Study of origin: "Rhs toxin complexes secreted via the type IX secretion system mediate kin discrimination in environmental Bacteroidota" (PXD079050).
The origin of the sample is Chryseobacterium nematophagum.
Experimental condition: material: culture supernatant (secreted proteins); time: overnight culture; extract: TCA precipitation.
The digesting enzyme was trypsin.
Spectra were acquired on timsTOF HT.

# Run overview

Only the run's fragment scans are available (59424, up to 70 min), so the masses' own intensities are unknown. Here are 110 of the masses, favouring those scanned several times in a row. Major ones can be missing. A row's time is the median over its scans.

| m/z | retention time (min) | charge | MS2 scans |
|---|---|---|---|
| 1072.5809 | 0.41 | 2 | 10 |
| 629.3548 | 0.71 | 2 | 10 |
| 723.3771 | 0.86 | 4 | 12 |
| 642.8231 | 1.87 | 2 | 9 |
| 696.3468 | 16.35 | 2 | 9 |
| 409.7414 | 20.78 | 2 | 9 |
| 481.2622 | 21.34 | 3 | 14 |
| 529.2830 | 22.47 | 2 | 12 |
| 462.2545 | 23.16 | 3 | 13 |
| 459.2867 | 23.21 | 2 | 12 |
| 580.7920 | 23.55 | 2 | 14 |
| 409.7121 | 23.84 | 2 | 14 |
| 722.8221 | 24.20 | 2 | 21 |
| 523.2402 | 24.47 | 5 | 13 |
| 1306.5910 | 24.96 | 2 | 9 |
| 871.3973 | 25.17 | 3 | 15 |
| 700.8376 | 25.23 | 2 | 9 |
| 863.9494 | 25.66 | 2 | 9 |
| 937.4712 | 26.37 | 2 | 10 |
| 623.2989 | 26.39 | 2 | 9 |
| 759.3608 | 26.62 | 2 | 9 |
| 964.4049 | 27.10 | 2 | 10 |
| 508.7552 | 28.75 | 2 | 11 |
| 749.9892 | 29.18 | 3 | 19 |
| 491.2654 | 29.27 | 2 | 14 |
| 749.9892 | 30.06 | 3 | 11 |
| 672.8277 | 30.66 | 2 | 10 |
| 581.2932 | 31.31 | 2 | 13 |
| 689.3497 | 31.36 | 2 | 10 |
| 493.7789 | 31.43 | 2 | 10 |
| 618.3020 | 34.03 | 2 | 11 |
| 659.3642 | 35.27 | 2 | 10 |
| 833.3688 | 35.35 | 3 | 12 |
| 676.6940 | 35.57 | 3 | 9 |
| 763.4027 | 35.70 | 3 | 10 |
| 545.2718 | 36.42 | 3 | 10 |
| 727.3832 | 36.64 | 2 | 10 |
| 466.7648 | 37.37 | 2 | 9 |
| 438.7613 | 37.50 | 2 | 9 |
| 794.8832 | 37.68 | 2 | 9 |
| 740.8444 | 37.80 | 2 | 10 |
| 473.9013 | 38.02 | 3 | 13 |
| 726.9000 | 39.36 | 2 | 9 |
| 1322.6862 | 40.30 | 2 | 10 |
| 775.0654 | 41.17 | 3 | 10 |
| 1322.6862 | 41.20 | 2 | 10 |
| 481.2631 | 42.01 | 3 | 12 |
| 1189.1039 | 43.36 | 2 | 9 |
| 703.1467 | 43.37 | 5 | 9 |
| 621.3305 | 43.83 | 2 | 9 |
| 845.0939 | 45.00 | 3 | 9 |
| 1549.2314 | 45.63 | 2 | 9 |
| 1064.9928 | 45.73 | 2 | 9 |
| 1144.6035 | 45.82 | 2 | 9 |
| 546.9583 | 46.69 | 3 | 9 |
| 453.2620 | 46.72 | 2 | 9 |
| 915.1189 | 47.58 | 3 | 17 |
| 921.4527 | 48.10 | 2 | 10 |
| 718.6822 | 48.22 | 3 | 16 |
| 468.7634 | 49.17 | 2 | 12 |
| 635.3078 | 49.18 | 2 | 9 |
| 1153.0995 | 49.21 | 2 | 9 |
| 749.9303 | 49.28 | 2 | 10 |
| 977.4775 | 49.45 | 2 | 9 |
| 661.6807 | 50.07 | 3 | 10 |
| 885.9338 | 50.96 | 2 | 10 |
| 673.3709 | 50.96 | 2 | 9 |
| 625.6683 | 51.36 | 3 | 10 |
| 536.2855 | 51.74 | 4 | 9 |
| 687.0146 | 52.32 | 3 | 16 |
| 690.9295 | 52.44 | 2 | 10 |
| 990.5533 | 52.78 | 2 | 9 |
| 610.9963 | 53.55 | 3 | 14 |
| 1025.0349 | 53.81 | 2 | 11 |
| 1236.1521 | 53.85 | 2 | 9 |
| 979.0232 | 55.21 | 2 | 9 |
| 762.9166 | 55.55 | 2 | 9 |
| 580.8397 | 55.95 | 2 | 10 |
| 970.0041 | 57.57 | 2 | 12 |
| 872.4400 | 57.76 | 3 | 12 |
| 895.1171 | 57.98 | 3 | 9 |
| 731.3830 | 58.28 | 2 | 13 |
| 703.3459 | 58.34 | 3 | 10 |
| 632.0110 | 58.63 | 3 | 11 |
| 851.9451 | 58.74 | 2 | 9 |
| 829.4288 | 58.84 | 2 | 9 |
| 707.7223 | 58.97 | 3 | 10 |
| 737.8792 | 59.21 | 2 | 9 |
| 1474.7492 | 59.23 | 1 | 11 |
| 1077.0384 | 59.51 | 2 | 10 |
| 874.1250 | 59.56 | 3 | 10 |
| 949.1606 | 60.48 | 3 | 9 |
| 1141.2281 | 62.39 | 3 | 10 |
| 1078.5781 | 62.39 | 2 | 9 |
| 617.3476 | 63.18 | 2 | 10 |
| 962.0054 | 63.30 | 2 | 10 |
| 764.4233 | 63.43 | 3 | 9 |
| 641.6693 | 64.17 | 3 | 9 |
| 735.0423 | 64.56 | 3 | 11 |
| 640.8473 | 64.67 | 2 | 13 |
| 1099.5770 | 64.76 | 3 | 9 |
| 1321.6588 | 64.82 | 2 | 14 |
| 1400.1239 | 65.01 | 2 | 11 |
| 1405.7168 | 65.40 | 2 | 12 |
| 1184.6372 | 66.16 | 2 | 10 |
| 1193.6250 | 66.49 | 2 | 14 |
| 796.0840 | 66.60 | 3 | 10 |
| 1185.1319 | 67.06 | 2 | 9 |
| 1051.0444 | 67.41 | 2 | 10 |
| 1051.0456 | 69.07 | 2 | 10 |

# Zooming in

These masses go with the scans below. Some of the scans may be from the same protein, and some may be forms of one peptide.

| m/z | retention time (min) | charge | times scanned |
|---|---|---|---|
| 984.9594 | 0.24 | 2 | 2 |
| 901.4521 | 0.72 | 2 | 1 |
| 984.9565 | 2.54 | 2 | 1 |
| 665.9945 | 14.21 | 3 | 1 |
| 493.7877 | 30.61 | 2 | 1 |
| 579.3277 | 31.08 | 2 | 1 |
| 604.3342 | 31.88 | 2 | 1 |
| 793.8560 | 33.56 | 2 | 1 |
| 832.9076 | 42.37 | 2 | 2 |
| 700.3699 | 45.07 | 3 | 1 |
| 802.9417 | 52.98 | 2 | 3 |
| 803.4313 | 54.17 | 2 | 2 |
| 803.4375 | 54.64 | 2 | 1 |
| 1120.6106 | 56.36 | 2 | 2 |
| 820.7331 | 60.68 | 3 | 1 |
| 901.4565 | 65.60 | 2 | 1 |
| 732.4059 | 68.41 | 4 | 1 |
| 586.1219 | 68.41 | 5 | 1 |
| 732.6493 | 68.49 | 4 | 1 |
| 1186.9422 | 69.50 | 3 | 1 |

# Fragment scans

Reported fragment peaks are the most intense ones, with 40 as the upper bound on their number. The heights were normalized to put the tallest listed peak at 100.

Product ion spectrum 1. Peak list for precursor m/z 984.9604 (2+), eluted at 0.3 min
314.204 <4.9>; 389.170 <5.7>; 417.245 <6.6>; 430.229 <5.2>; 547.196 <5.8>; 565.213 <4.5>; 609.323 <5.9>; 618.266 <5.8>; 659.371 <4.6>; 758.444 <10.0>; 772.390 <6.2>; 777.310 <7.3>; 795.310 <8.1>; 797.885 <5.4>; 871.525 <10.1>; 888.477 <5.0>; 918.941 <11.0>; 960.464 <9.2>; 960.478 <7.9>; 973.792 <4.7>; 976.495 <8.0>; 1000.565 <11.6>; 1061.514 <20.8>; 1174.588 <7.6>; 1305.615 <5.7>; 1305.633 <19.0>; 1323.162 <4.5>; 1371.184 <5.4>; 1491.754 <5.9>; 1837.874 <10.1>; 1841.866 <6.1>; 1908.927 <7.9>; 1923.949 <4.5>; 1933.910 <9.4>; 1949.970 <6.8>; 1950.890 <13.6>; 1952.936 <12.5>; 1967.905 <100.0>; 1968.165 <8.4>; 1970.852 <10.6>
Assigned peaks:
m/z 609.323: y5
m/z 772.390: y6
m/z 960.464: y8
m/z 1061.514: y9
m/z 1174.588: y10
m/z 1305.633: y11
m/z 1491.754: y13
m/z 1837.874: y17
m/z 565.213: b6
m/z 795.310: b8
m/z 547.196: b6-H2O
m/z 777.310: b8-H2O
Shortlist: {"MMGGTSVMLTTSYVTDFK": "99%"}
Apparently also in the isolation window: IVVFMNKVDM(+15.99)VDDAELLELVELELR (3+, m/z 983.52): y3 417.245, y5 659.371, y6 758.444, y7 871.525, y8 1000.565

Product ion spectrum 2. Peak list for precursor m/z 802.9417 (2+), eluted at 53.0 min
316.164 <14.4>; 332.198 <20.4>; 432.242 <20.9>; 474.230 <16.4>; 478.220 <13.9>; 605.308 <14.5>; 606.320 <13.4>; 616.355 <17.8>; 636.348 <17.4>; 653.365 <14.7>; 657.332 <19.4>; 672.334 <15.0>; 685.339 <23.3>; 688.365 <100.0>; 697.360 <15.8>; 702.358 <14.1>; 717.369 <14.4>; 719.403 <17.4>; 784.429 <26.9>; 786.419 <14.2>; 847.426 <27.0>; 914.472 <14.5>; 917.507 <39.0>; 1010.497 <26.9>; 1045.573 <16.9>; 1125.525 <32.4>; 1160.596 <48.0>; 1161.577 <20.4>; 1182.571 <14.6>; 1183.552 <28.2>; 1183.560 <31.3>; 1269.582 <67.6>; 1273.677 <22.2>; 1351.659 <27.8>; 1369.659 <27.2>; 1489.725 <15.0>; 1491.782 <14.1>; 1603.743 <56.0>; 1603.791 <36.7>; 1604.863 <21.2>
Assigned peaks:
m/z 432.242: y4
m/z 917.507: y8
m/z 1045.573: y9
m/z 1160.596: y10
m/z 1273.677: y11
m/z 1491.782: y13
m/z 332.198: b3
m/z 688.365: b6
m/z 786.419: y7-H2O
m/z 702.358: y12-NH3++
m/z 784.429: b7-NH3
m/z 1604.863: parent
Shortlist: {"IAFIDQLPQFTPSK": "90%"}

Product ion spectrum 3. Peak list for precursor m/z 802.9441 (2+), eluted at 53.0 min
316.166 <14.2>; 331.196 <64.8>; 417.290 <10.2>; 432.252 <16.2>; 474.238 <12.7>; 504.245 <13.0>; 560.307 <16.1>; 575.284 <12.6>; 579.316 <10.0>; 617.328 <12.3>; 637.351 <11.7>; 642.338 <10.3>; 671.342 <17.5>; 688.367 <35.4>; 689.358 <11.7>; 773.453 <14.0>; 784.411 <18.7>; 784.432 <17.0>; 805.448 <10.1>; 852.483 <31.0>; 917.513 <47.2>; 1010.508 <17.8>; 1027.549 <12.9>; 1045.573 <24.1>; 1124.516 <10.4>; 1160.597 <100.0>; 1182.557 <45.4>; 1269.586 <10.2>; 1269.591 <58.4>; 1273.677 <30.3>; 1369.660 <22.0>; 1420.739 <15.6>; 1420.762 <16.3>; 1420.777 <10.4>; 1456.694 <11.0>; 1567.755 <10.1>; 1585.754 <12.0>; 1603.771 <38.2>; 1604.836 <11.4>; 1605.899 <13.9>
Same precursor as scan 2 and at about the same time. Shared peaks include that scan's b6, y4, y8, y9, y10 and y11.
Assigned peaks:
m/z 331.196: y3
m/z 432.252: y4
m/z 579.316: y5
m/z 917.513: y8
m/z 1045.573: y9
m/z 1160.597: y10
m/z 1273.677: y11
m/z 637.351: y11++
m/z 1420.739: y12
m/z 560.307: b5
m/z 688.367: b6
m/z 689.358: y6-H2O
m/z 1027.549: y9-H2O
m/z 671.342: b6-NH3
m/z 784.432: b7-NH3
m/z 474.238: internal-PQFT
m/z 504.245: internal-FIDQ
Shortlist: {"IAFIDQLPQFTPSK": "99%"}

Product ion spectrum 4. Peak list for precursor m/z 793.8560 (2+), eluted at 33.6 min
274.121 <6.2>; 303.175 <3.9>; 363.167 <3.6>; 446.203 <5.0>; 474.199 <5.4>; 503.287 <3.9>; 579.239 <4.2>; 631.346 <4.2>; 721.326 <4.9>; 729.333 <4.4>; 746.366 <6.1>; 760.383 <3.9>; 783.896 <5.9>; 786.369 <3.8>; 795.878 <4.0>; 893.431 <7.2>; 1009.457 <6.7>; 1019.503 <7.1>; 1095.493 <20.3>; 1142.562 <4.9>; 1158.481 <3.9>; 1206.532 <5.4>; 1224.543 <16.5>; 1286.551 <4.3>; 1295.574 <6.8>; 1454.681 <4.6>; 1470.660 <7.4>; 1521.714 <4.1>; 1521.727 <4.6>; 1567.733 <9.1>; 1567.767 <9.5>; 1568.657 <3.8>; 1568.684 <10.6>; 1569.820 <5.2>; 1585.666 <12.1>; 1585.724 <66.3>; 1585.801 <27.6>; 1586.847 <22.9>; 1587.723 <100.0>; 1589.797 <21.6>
Assigned peaks:
m/z 503.287: y4
m/z 631.346: y5
m/z 746.366: y6
m/z 893.431: y7
m/z 1095.493: y9
m/z 1224.543: y10
m/z 1295.574: y11
m/z 363.167: b4
m/z 579.239: b6
m/z 729.333: y6-NH3
m/z 1206.532: y10-H2O
m/z 274.121: b3-H2O
m/z 474.199: b5-H2O
Shortlist: {"GSFAESDFDQNIEK": "99%"}

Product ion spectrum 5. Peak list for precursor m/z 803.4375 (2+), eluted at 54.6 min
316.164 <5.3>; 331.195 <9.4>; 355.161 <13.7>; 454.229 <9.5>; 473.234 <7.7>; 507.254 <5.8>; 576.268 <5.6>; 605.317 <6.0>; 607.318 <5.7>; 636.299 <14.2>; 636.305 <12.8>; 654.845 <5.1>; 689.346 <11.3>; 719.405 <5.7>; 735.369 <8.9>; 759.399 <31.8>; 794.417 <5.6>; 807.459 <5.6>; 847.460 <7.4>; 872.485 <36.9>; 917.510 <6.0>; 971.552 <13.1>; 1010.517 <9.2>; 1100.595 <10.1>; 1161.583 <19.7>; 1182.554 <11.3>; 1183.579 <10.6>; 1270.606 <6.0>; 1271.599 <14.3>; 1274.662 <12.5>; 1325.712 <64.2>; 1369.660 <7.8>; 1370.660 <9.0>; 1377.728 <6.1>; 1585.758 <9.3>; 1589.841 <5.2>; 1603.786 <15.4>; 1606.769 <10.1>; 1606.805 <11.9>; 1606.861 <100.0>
Relative to scan 3, this peptide measures about 0.99 Da heavier. The peaks in common include scan 3's y3 and y8. Moved by the same mass: that scan's b6 to 689.346, y10 to 1161.583, y11 to 1274.662.
Assigned peaks:
m/z 331.195: y3
m/z 917.510: y8
m/z 1161.583: y10
m/z 1274.662: y11
m/z 689.346: b6
m/z 1010.517: b9-NH3
m/z 794.417: parent-H2O++
Shortlist: {"IAFIDQ(+0.98)LPQFTPSK": "70%"}

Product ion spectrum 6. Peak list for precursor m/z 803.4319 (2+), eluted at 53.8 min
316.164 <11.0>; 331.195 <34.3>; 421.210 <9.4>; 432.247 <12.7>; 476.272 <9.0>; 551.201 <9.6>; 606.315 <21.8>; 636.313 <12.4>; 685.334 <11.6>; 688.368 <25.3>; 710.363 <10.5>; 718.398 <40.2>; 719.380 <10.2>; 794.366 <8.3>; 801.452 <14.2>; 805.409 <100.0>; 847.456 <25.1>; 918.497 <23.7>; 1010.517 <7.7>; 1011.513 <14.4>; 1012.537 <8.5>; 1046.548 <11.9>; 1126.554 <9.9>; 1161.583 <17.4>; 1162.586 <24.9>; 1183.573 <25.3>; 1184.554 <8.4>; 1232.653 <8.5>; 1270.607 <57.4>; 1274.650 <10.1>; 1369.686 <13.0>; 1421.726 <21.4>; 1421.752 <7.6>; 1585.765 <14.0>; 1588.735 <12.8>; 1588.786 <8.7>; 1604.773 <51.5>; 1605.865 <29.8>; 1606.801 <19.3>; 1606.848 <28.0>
Against scan 3, the neutral mass is about 0.98 Da heavier. The peaks in common include that scan's b6, y3 and y4. Moved by the same mass: that scan's y8 to 918.497, y9 to 1046.548, y10 to 1161.583, y11 to 1274.650, y12 to 1421.726.
Assigned peaks:
m/z 331.195: y3
m/z 432.247: y4
m/z 805.409: y7
m/z 918.497: y8
m/z 1046.548: y9
m/z 1161.583: y10
m/z 1274.650: y11
m/z 1421.726: y12
m/z 688.368: b6
m/z 801.452: b7
m/z 1010.517: b9-NH3
m/z 1162.586: y10 iso1
Shortlist: {"IAFIDQLPQ(+0.98)FTPSK": "95%"}

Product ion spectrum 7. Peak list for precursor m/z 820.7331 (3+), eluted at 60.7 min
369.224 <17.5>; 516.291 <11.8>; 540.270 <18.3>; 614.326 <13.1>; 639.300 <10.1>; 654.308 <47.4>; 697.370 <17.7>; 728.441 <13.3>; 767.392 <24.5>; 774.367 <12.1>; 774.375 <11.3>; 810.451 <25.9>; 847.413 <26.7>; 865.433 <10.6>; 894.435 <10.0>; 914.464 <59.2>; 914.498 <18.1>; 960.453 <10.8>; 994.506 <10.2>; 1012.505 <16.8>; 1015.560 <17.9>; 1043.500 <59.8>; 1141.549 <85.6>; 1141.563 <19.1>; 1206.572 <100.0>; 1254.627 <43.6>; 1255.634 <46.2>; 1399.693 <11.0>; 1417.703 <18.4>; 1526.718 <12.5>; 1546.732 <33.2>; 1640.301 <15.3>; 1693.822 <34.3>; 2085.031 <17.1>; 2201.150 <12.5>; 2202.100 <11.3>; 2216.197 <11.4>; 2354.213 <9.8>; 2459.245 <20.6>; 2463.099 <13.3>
Assigned peaks:
m/z 540.270: y4
m/z 654.308: y5
m/z 767.392: y6
m/z 914.464: y7
m/z 1043.500: y8
m/z 1206.572: y9
m/z 697.370: b6
m/z 810.451: b7
m/z 1012.505: b9
m/z 1141.549: b10
m/z 1254.627: b11
m/z 1417.703: b12
m/z 1546.732: b13
m/z 1693.822: b14
m/z 847.413: b14++
m/z 994.506: b9-H2O
m/z 1399.693: b12-H2O
m/z 1255.634: b11 iso1
Shortlist: {"YPHVTVISDEIYEFINYETK": "99%"}

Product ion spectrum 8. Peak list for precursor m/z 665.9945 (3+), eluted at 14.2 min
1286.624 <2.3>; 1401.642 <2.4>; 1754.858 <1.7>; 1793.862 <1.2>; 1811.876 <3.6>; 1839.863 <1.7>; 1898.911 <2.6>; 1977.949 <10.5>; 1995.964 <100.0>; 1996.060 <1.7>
Assigned peaks: nothing assigned
Shortlist: not identified

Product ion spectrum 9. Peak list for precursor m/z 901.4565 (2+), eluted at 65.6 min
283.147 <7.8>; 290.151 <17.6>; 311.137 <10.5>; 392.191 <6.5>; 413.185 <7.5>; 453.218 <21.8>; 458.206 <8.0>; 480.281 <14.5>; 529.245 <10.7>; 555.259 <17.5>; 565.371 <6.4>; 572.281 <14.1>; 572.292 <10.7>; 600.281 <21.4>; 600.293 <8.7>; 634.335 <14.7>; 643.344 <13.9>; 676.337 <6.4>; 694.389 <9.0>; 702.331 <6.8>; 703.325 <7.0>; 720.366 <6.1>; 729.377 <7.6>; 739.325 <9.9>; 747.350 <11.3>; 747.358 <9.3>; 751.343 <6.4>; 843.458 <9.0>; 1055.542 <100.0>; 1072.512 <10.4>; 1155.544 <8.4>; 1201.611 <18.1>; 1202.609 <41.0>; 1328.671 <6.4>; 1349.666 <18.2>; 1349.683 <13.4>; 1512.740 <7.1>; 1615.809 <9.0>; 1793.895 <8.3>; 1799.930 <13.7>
Assigned peaks:
m/z 480.281: y4
m/z 643.344: y5
m/z 843.458: y7
m/z 1055.542: y9
m/z 1202.609: y10
m/z 1349.683: y11
m/z 1512.740: y12
m/z 290.151: b3
m/z 453.218: b4
m/z 600.281: b5
m/z 747.350: b6
m/z 1072.512: b9
m/z 283.147: internal-FY-CO
m/z 311.137: internal-FY
m/z 458.206: internal-FYF
m/z 529.245: internal-AFYF
m/z 555.259: internal-YFFP
m/z 739.325: internal-PDISYY
Shortlist: {"AAFYFFPDISYYIGK": "99%"}

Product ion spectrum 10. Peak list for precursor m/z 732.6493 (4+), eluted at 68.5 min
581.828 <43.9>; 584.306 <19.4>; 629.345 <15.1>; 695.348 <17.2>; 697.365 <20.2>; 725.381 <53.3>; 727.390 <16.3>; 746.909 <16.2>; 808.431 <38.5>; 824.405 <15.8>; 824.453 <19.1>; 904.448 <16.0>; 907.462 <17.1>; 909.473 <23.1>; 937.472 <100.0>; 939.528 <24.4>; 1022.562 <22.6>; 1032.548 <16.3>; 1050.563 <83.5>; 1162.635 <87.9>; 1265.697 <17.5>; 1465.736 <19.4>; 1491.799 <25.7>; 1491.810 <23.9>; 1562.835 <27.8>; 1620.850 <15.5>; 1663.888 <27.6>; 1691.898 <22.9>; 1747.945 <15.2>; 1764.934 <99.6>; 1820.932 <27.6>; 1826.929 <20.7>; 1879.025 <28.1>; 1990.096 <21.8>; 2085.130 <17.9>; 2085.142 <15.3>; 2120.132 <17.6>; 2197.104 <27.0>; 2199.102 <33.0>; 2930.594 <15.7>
Assigned peaks:
m/z 725.381: y6
m/z 824.453: y7
m/z 1162.635: y10
m/z 581.828: y10++
m/z 1491.810: y13
m/z 1562.835: y14
m/z 1663.888: y15
m/z 1764.934: y16
m/z 939.528: y17++
m/z 2120.132: y19
m/z 695.348: b6
m/z 808.431: b7
m/z 937.472: b8
m/z 1050.563: b9
m/z 1032.548: b9-H2O
m/z 1747.945: b16-H2O
m/z 909.473: a8
m/z 1022.562: a9
Shortlist: {"HKENSVIEIITTASQ(+0.98)IPQIVGTEYKK": "85%"}

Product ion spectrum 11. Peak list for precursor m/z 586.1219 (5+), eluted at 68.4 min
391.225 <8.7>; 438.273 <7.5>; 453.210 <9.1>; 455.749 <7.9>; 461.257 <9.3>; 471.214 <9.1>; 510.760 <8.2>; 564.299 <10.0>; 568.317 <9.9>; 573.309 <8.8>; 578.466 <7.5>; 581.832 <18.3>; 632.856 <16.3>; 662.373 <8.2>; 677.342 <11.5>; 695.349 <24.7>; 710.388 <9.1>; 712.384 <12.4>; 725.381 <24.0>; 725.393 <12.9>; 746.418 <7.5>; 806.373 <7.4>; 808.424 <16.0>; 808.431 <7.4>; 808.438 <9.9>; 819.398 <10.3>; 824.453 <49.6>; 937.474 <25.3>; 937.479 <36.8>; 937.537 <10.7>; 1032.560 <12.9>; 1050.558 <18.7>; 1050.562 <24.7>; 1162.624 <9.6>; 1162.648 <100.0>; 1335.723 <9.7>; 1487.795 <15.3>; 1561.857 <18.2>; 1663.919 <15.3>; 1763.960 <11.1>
Relative to scan 10, this peptide measures about 0.99 Da lighter. Recurring here: that scan's b6, b7, b8, b9, y6, y7, y10 and y10++. Shifted by that mass: that scan's y14 to 1561.857, y16 to 1763.960.
Assigned peaks:
m/z 438.273: y3
m/z 725.381: y6
m/z 824.453: y7
m/z 937.537: y8
m/z 1162.648: y10
m/z 581.832: y10++
m/z 1561.857: y14
m/z 1763.960: y16
m/z 695.349: b6
m/z 808.431: b7
m/z 937.474: b8
m/z 1050.558: b9
m/z 632.856: b11++
m/z 677.342: b6-H2O
m/z 1032.560: b9-H2O
Shortlist: {"HKENSVIEIITTASQIPQIVGTEYKK": "90%"}

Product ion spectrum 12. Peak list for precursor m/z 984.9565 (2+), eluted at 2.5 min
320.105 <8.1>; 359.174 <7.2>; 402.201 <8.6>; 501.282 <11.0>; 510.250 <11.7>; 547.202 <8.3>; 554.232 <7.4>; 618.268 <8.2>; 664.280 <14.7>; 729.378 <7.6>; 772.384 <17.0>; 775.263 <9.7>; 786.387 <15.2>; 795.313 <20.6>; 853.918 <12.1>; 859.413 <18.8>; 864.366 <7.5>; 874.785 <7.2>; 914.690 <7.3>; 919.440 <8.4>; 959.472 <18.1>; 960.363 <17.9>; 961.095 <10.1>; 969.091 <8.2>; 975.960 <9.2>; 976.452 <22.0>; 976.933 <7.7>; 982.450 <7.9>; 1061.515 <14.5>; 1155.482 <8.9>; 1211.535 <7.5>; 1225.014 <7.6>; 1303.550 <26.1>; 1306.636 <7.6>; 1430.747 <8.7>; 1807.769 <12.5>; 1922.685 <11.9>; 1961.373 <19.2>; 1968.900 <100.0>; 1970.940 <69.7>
The same precursor as scan 1, but 2 min later. Shared peaks include scan 1's b8, y6 and y9.
Assigned peaks:
m/z 510.250: y4
m/z 772.384: y6
m/z 859.413: y7
m/z 1061.515: y9
m/z 853.918: y16++
m/z 919.440: y17++
m/z 320.105: b3
m/z 664.280: b7
m/z 795.313: b8
m/z 547.202: b6-H2O
m/z 975.960: parent-H2O++
m/z 976.452: parent-NH3++
m/z 1968.900: parent
Shortlist: {"MMGGTSVMLTTSYVTDFK": "99%"}

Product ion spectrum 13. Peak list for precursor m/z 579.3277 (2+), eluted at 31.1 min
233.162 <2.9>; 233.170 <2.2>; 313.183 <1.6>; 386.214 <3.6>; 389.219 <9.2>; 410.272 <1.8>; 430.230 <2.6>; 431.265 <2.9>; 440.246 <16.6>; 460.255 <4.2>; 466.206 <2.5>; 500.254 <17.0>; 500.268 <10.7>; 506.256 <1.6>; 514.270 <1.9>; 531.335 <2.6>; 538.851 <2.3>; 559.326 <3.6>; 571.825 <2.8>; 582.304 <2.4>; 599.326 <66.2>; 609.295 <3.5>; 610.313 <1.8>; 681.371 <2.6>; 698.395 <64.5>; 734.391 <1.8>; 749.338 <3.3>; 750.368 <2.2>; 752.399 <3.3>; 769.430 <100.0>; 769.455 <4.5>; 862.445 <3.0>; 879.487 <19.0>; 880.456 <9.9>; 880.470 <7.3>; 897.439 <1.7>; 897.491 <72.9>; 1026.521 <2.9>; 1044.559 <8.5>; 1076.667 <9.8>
Assigned peaks:
m/z 386.214: y3
m/z 500.254: y4
m/z 599.326: y5
m/z 698.395: y6
m/z 769.430: y7
m/z 897.491: y8
m/z 1044.559: y9
m/z 389.219: b3
m/z 460.255: b4
m/z 559.326: b5
m/z 582.304: y5-NH3
m/z 681.371: y6-NH3
m/z 752.399: y7-NH3
m/z 880.470: y8-NH3
m/z 514.270: y9-NH3++
m/z 233.162: a2
Shortlist: {"LFQAVVNNPR": "99%"}

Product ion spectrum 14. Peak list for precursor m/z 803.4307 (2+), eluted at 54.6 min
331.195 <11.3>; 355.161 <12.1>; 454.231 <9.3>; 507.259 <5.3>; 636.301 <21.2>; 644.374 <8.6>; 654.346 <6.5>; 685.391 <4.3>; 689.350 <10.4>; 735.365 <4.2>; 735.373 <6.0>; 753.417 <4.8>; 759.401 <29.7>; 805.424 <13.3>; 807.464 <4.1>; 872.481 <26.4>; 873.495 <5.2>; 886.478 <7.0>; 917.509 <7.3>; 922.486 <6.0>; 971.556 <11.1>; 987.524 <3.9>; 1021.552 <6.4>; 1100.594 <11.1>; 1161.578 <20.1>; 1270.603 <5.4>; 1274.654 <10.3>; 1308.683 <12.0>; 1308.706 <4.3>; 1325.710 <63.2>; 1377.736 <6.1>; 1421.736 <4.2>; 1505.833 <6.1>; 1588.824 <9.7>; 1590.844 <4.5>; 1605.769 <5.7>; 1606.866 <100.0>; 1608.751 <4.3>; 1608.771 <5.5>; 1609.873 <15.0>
Same precursor as scan 6. A modification may sit on another residue here, which would move the fragments between the two sites. Shared peaks include that scan's y3, y10, y11 and y12.
Assigned peaks:
m/z 331.195: y3
m/z 917.509: y8
m/z 1161.578: y10
m/z 1274.654: y11
m/z 1421.736: y12
m/z 689.350: b6
Shortlist: {"IAFIDQ(+0.98)LPQFTPSK": "85%"}

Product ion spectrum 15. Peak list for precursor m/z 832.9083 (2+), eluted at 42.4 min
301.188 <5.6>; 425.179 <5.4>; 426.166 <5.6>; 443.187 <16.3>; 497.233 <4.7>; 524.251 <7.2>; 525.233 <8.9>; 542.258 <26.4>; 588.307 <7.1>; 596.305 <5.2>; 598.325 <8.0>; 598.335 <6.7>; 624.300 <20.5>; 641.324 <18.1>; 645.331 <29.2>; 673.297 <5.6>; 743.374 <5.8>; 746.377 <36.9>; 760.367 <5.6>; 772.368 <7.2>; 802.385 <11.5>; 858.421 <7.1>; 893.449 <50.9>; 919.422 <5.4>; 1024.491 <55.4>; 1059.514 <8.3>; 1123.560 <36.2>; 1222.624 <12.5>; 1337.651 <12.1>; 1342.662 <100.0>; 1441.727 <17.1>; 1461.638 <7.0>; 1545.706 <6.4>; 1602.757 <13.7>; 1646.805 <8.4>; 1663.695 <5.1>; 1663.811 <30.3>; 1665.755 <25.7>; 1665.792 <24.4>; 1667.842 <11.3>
Assigned peaks:
m/z 588.307: y5
m/z 645.331: y6
m/z 746.377: y7
m/z 893.449: y8
m/z 1024.491: y9
m/z 1123.560: y10
m/z 1222.624: y11
m/z 1337.651: y12
m/z 443.187: b5
m/z 542.258: b6
m/z 641.324: b7
m/z 772.368: b8
m/z 919.422: b9
m/z 425.179: b5-H2O
m/z 426.166: b5-NH3
m/z 524.251: b6-H2O
m/z 525.233: b6-NH3
m/z 624.300: b7-NH3
Shortlist: {"ANAADVVMFTGGDQLR": "99%"}

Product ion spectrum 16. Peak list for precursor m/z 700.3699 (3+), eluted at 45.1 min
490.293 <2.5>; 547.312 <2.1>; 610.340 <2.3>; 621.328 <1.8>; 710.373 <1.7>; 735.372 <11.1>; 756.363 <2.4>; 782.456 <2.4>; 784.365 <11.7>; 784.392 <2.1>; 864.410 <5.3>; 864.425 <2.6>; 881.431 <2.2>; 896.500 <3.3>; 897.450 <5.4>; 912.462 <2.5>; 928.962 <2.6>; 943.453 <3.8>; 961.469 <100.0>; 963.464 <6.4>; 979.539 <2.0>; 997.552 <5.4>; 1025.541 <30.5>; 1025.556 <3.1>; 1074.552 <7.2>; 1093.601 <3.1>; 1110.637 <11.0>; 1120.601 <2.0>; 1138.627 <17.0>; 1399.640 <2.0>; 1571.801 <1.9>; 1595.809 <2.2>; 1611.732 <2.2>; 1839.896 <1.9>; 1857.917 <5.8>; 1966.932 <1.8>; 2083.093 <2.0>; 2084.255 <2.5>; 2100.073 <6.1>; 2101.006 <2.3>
Assigned peaks:
m/z 490.293: y4
m/z 621.328: y5
m/z 735.372: y6
m/z 864.410: y7
m/z 961.469: y8
m/z 1074.552: y9
m/z 1857.917: y16
m/z 782.456: b7
m/z 896.500: b8
m/z 1025.541: b9
m/z 1138.627: b10
m/z 1839.896: b16
m/z 943.453: y8-H2O
m/z 997.552: a9
m/z 1110.637: a10
Shortlist: {"IKPWGISNELPENMTEIK": "99%"}

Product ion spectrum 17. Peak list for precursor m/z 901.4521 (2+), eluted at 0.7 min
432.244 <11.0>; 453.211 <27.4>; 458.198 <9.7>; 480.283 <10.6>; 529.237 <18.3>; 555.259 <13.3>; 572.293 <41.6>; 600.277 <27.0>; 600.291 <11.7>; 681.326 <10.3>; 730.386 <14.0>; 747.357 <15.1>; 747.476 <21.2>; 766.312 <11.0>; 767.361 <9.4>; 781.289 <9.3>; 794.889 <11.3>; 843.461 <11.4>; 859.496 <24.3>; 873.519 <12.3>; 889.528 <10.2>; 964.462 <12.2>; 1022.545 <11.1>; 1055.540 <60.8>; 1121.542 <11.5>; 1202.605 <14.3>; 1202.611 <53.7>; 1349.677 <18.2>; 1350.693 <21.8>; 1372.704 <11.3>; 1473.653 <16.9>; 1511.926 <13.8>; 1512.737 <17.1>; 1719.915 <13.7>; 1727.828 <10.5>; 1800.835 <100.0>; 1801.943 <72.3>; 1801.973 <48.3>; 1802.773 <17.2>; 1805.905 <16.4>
Same precursor as scan 9, but 65 min earlier. The peaks in common include scan 9's b5, b6, y4, y7, y9, y10, y11 and y12.
Assigned peaks:
m/z 480.283: y4
m/z 730.386: y6
m/z 843.461: y7
m/z 1055.540: y9
m/z 1202.611: y10
m/z 1349.677: y11
m/z 1512.737: y12
m/z 453.211: b4
m/z 600.277: b5
m/z 747.357: b6
m/z 555.259: internal-YFFP
Shortlist: {"AAFYFFPDISYYIGK": "99%"}

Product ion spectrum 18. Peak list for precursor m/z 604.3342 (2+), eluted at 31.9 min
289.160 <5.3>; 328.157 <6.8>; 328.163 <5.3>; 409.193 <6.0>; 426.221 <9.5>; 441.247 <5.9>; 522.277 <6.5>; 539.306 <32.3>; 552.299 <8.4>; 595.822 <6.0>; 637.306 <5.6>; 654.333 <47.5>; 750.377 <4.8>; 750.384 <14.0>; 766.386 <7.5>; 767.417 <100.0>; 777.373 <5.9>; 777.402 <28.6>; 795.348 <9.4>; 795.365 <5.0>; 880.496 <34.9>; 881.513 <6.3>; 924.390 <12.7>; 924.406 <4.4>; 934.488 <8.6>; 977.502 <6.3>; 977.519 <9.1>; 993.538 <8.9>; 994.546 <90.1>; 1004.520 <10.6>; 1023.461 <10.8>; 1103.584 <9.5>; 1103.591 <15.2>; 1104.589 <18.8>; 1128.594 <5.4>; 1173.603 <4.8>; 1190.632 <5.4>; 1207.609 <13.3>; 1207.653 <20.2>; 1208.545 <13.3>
Assigned peaks:
m/z 289.160: y2
m/z 426.221: y3
m/z 539.306: y4
m/z 654.333: y5
m/z 767.417: y6
m/z 880.496: y7
m/z 994.546: y8
m/z 328.163: b3
m/z 441.247: b4
m/z 409.193: y3-NH3
m/z 522.277: y4-NH3
m/z 637.306: y5-NH3
m/z 750.384: y6-NH3
m/z 977.519: y8-NH3
m/z 595.822: parent-NH3++
m/z 1207.653: parent
Shortlist: {"NVNILDIHNR": "99%"}

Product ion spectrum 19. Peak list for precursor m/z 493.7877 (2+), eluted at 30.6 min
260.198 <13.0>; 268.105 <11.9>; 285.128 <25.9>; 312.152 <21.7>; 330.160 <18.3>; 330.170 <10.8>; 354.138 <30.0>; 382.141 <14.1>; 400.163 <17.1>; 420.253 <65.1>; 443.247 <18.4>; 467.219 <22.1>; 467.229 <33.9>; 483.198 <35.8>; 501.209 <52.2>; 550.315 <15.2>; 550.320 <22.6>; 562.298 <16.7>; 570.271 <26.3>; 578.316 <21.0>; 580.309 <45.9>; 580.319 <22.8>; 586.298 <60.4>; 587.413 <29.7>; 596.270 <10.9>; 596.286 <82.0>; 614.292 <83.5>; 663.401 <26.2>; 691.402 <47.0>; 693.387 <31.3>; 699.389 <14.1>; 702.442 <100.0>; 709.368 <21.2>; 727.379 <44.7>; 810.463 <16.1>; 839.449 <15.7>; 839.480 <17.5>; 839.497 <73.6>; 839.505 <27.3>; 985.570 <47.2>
Assigned peaks:
m/z 260.198: y2
m/z 587.413: y5
m/z 702.442: y6
m/z 839.497: y7
m/z 420.253: y7++
m/z 400.163: b3
m/z 501.209: b4
m/z 614.292: b5
m/z 727.379: b6
m/z 483.198: b4-H2O
m/z 596.286: b5-H2O
m/z 709.368: b6-H2O
m/z 586.298: a5
m/z 354.138: internal-HDT
m/z 443.247: internal-DTIL
m/z 467.229: internal-HDTI
Shortlist: {"FHDTILLK": "99%"}

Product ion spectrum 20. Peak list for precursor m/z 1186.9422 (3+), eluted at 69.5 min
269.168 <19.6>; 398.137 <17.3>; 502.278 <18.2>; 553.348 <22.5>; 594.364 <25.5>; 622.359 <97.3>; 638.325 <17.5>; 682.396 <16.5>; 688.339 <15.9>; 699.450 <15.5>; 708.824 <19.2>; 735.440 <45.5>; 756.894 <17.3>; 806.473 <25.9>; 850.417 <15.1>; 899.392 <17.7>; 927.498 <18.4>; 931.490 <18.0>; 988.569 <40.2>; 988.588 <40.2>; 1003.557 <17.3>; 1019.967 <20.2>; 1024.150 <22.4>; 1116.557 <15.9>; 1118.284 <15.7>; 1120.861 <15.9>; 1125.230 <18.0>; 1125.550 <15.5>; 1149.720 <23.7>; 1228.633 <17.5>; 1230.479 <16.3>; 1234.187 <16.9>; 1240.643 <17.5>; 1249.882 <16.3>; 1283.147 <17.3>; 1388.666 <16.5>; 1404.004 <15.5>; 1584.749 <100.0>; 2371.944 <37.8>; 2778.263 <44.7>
Assigned peaks:
m/z 708.824: y11++
m/z 1584.749: y13
m/z 622.359: b6
m/z 735.440: b7
m/z 806.473: b8
m/z 988.588: b10-H2O
m/z 594.364: a6
Shortlist: {"(-17.03)-QAILNVLASIINDGDEVLLPAPYWVSYDEMVK": "60%"}

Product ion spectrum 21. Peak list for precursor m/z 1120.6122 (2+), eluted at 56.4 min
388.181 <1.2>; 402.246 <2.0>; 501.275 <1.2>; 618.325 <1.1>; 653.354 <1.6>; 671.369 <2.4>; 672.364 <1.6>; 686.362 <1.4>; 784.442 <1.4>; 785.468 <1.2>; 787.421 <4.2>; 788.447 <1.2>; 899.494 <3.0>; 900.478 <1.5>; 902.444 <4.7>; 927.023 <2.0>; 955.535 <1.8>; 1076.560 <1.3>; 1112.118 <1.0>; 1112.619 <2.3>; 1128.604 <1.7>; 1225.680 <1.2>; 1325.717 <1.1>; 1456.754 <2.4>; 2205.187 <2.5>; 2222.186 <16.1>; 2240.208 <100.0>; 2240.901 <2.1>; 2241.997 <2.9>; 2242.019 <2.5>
Assigned peaks:
m/z 402.246: y3
m/z 686.362: y5
m/z 787.421: y6
m/z 902.444: y7
m/z 1128.604: y9
m/z 1456.754: y12
m/z 927.023: y16++
m/z 955.535: y17++
m/z 388.181: b4
m/z 501.275: b5
m/z 671.369: b7
m/z 784.442: b8
m/z 899.494: b9
m/z 1225.680: b12
m/z 653.354: b7-H2O
m/z 2240.208: parent
Shortlist: {"TTQGLGLIDNVIIDTHFVQR": "99%"}

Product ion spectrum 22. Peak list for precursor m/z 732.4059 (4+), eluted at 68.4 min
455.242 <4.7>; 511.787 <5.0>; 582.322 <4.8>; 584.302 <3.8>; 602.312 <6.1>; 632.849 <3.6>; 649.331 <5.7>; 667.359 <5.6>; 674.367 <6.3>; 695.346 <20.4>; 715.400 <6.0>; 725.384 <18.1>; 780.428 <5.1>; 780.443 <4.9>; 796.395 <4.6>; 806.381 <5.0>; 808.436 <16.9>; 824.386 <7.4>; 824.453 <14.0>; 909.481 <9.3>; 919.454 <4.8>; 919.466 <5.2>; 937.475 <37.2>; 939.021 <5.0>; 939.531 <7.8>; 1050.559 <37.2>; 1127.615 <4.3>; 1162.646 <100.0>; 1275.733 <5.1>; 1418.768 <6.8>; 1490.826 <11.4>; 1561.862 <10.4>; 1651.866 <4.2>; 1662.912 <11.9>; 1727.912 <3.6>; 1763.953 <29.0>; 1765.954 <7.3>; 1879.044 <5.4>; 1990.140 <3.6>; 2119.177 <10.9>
The same neutral mass as scan 11, at another charge and at about the same time. Shared peaks include that scan's b8, b9, b11++, y6, y7, y10, y14 and y16.
Assigned peaks:
m/z 725.384: y6
m/z 824.453: y7
m/z 1162.646: y10
m/z 1275.733: y11
m/z 1490.826: y13
m/z 1561.862: y14
m/z 1662.912: y15
m/z 1763.953: y16
m/z 939.021: y17++
m/z 1990.140: y18
m/z 2119.177: y19
m/z 695.346: b6
m/z 808.436: b7
m/z 937.475: b8
m/z 1050.559: b9
m/z 582.322: b10++
m/z 632.849: b11++
m/z 1651.866: b15
m/z 919.466: b8-H2O
m/z 674.367: b12-H2O++
m/z 1418.768: b13-H2O
m/z 780.443: a7
m/z 909.481: a8
Shortlist: {"HKENSVIEIITTASQIPQIVGTEYKK": "90%"}

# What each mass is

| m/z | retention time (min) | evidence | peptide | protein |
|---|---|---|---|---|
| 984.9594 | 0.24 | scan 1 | MMGGTSVMLTTSYVTDFK | Aminotransferase (A0A3M7LAW1) |
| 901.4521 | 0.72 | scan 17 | AAFYFFPDISYYIGK | Aminotransferase (A0A3M7LAW1) |
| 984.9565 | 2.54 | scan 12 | MMGGTSVMLTTSYVTDFK | Aminotransferase (A0A3M7LAW1) |
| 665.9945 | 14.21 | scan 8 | unlabelled | - |
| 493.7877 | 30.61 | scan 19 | FHDTILLK | Cyanophycinase (A0A3M7TK37) |
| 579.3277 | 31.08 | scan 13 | LFQAVVNNPR | Cyanophycinase (A0A3M7TK37) |
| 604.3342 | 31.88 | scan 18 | NVNILDIHNR | Cyanophycinase (A0A3M7TK37) |
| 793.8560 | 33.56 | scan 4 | GSFAESDFDQNIEK | Cyanophycinase (A0A3M7TK37) |
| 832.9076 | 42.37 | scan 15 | ANAADVVMFTGGDQLR | Cyanophycinase (A0A3M7TK37) |
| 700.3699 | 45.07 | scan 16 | IKPWGISNELPENMTEIK | SH3 domain-containing protein (A0A3M7LBS1) |
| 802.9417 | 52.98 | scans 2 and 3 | IAFIDQLPQFTPSK | SH3 domain-containing protein (A0A3M7LBS1) |
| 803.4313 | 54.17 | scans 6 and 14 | IAFIDQLPQ(+0.98)FTPSK | SH3 domain-containing protein (A0A3M7LBS1) |
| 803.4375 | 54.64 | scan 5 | IAFIDQ(+0.98)LPQFTPSK (uncertain) | SH3 domain-containing protein (A0A3M7LBS1), if the peptide is right |
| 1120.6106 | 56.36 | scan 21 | TTQGLGLIDNVIIDTHFVQR | Cyanophycinase (A0A3M7TK37) |
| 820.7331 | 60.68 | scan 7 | YPHVTVISDEIYEFINYETK | Aminotransferase (A0A3M7LAW1) |
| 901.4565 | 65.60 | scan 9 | AAFYFFPDISYYIGK | Aminotransferase (A0A3M7LAW1) |
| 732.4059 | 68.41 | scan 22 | HKENSVIEIITTASQIPQIVGTEYKK | Cyanophycinase (A0A3M7TK37) |
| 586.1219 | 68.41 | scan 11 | HKENSVIEIITTASQIPQIVGTEYKK | Cyanophycinase (A0A3M7TK37) |
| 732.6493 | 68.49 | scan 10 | HKENSVIEIITTASQ(+0.98)IPQIVGTEYKK | Cyanophycinase (A0A3M7TK37) |
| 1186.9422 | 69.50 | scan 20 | (-17.03)-QAILNVLASIINDGDEVLLPAPYWVSYDEMVK (uncertain) | Aminotransferase (A0A3M7LAW1), if the peptide is right |

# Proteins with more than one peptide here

- Scans 1, 7, 9, 12 and 17: 3 peptides of Aminotransferase (D1632_09935, A0A3M7LAW1). These scans cover residues 134-151, 196-215 and 320-334 of its 397 residues. Scan 20 may belong here too.
- Scans 2, 3, 6, 14 and 16: 2 peptides of SH3 domain-containing protein (D1632_07720, A0A3M7LBS1). These scans cover residues 107-120 and 173-190 of its 265 residues. Scan 5 may belong here too.
- Scans 4, 10, 11, 13, 15, 18, 19, 21 and 22: 7 peptides of Cyanophycinase (D1631_11810, A0A3M7TK37). These scans cover residues 17-30, 49-74, 83-92, 104-119, 129-136, 175-194 and 200-209 of its 295 residues.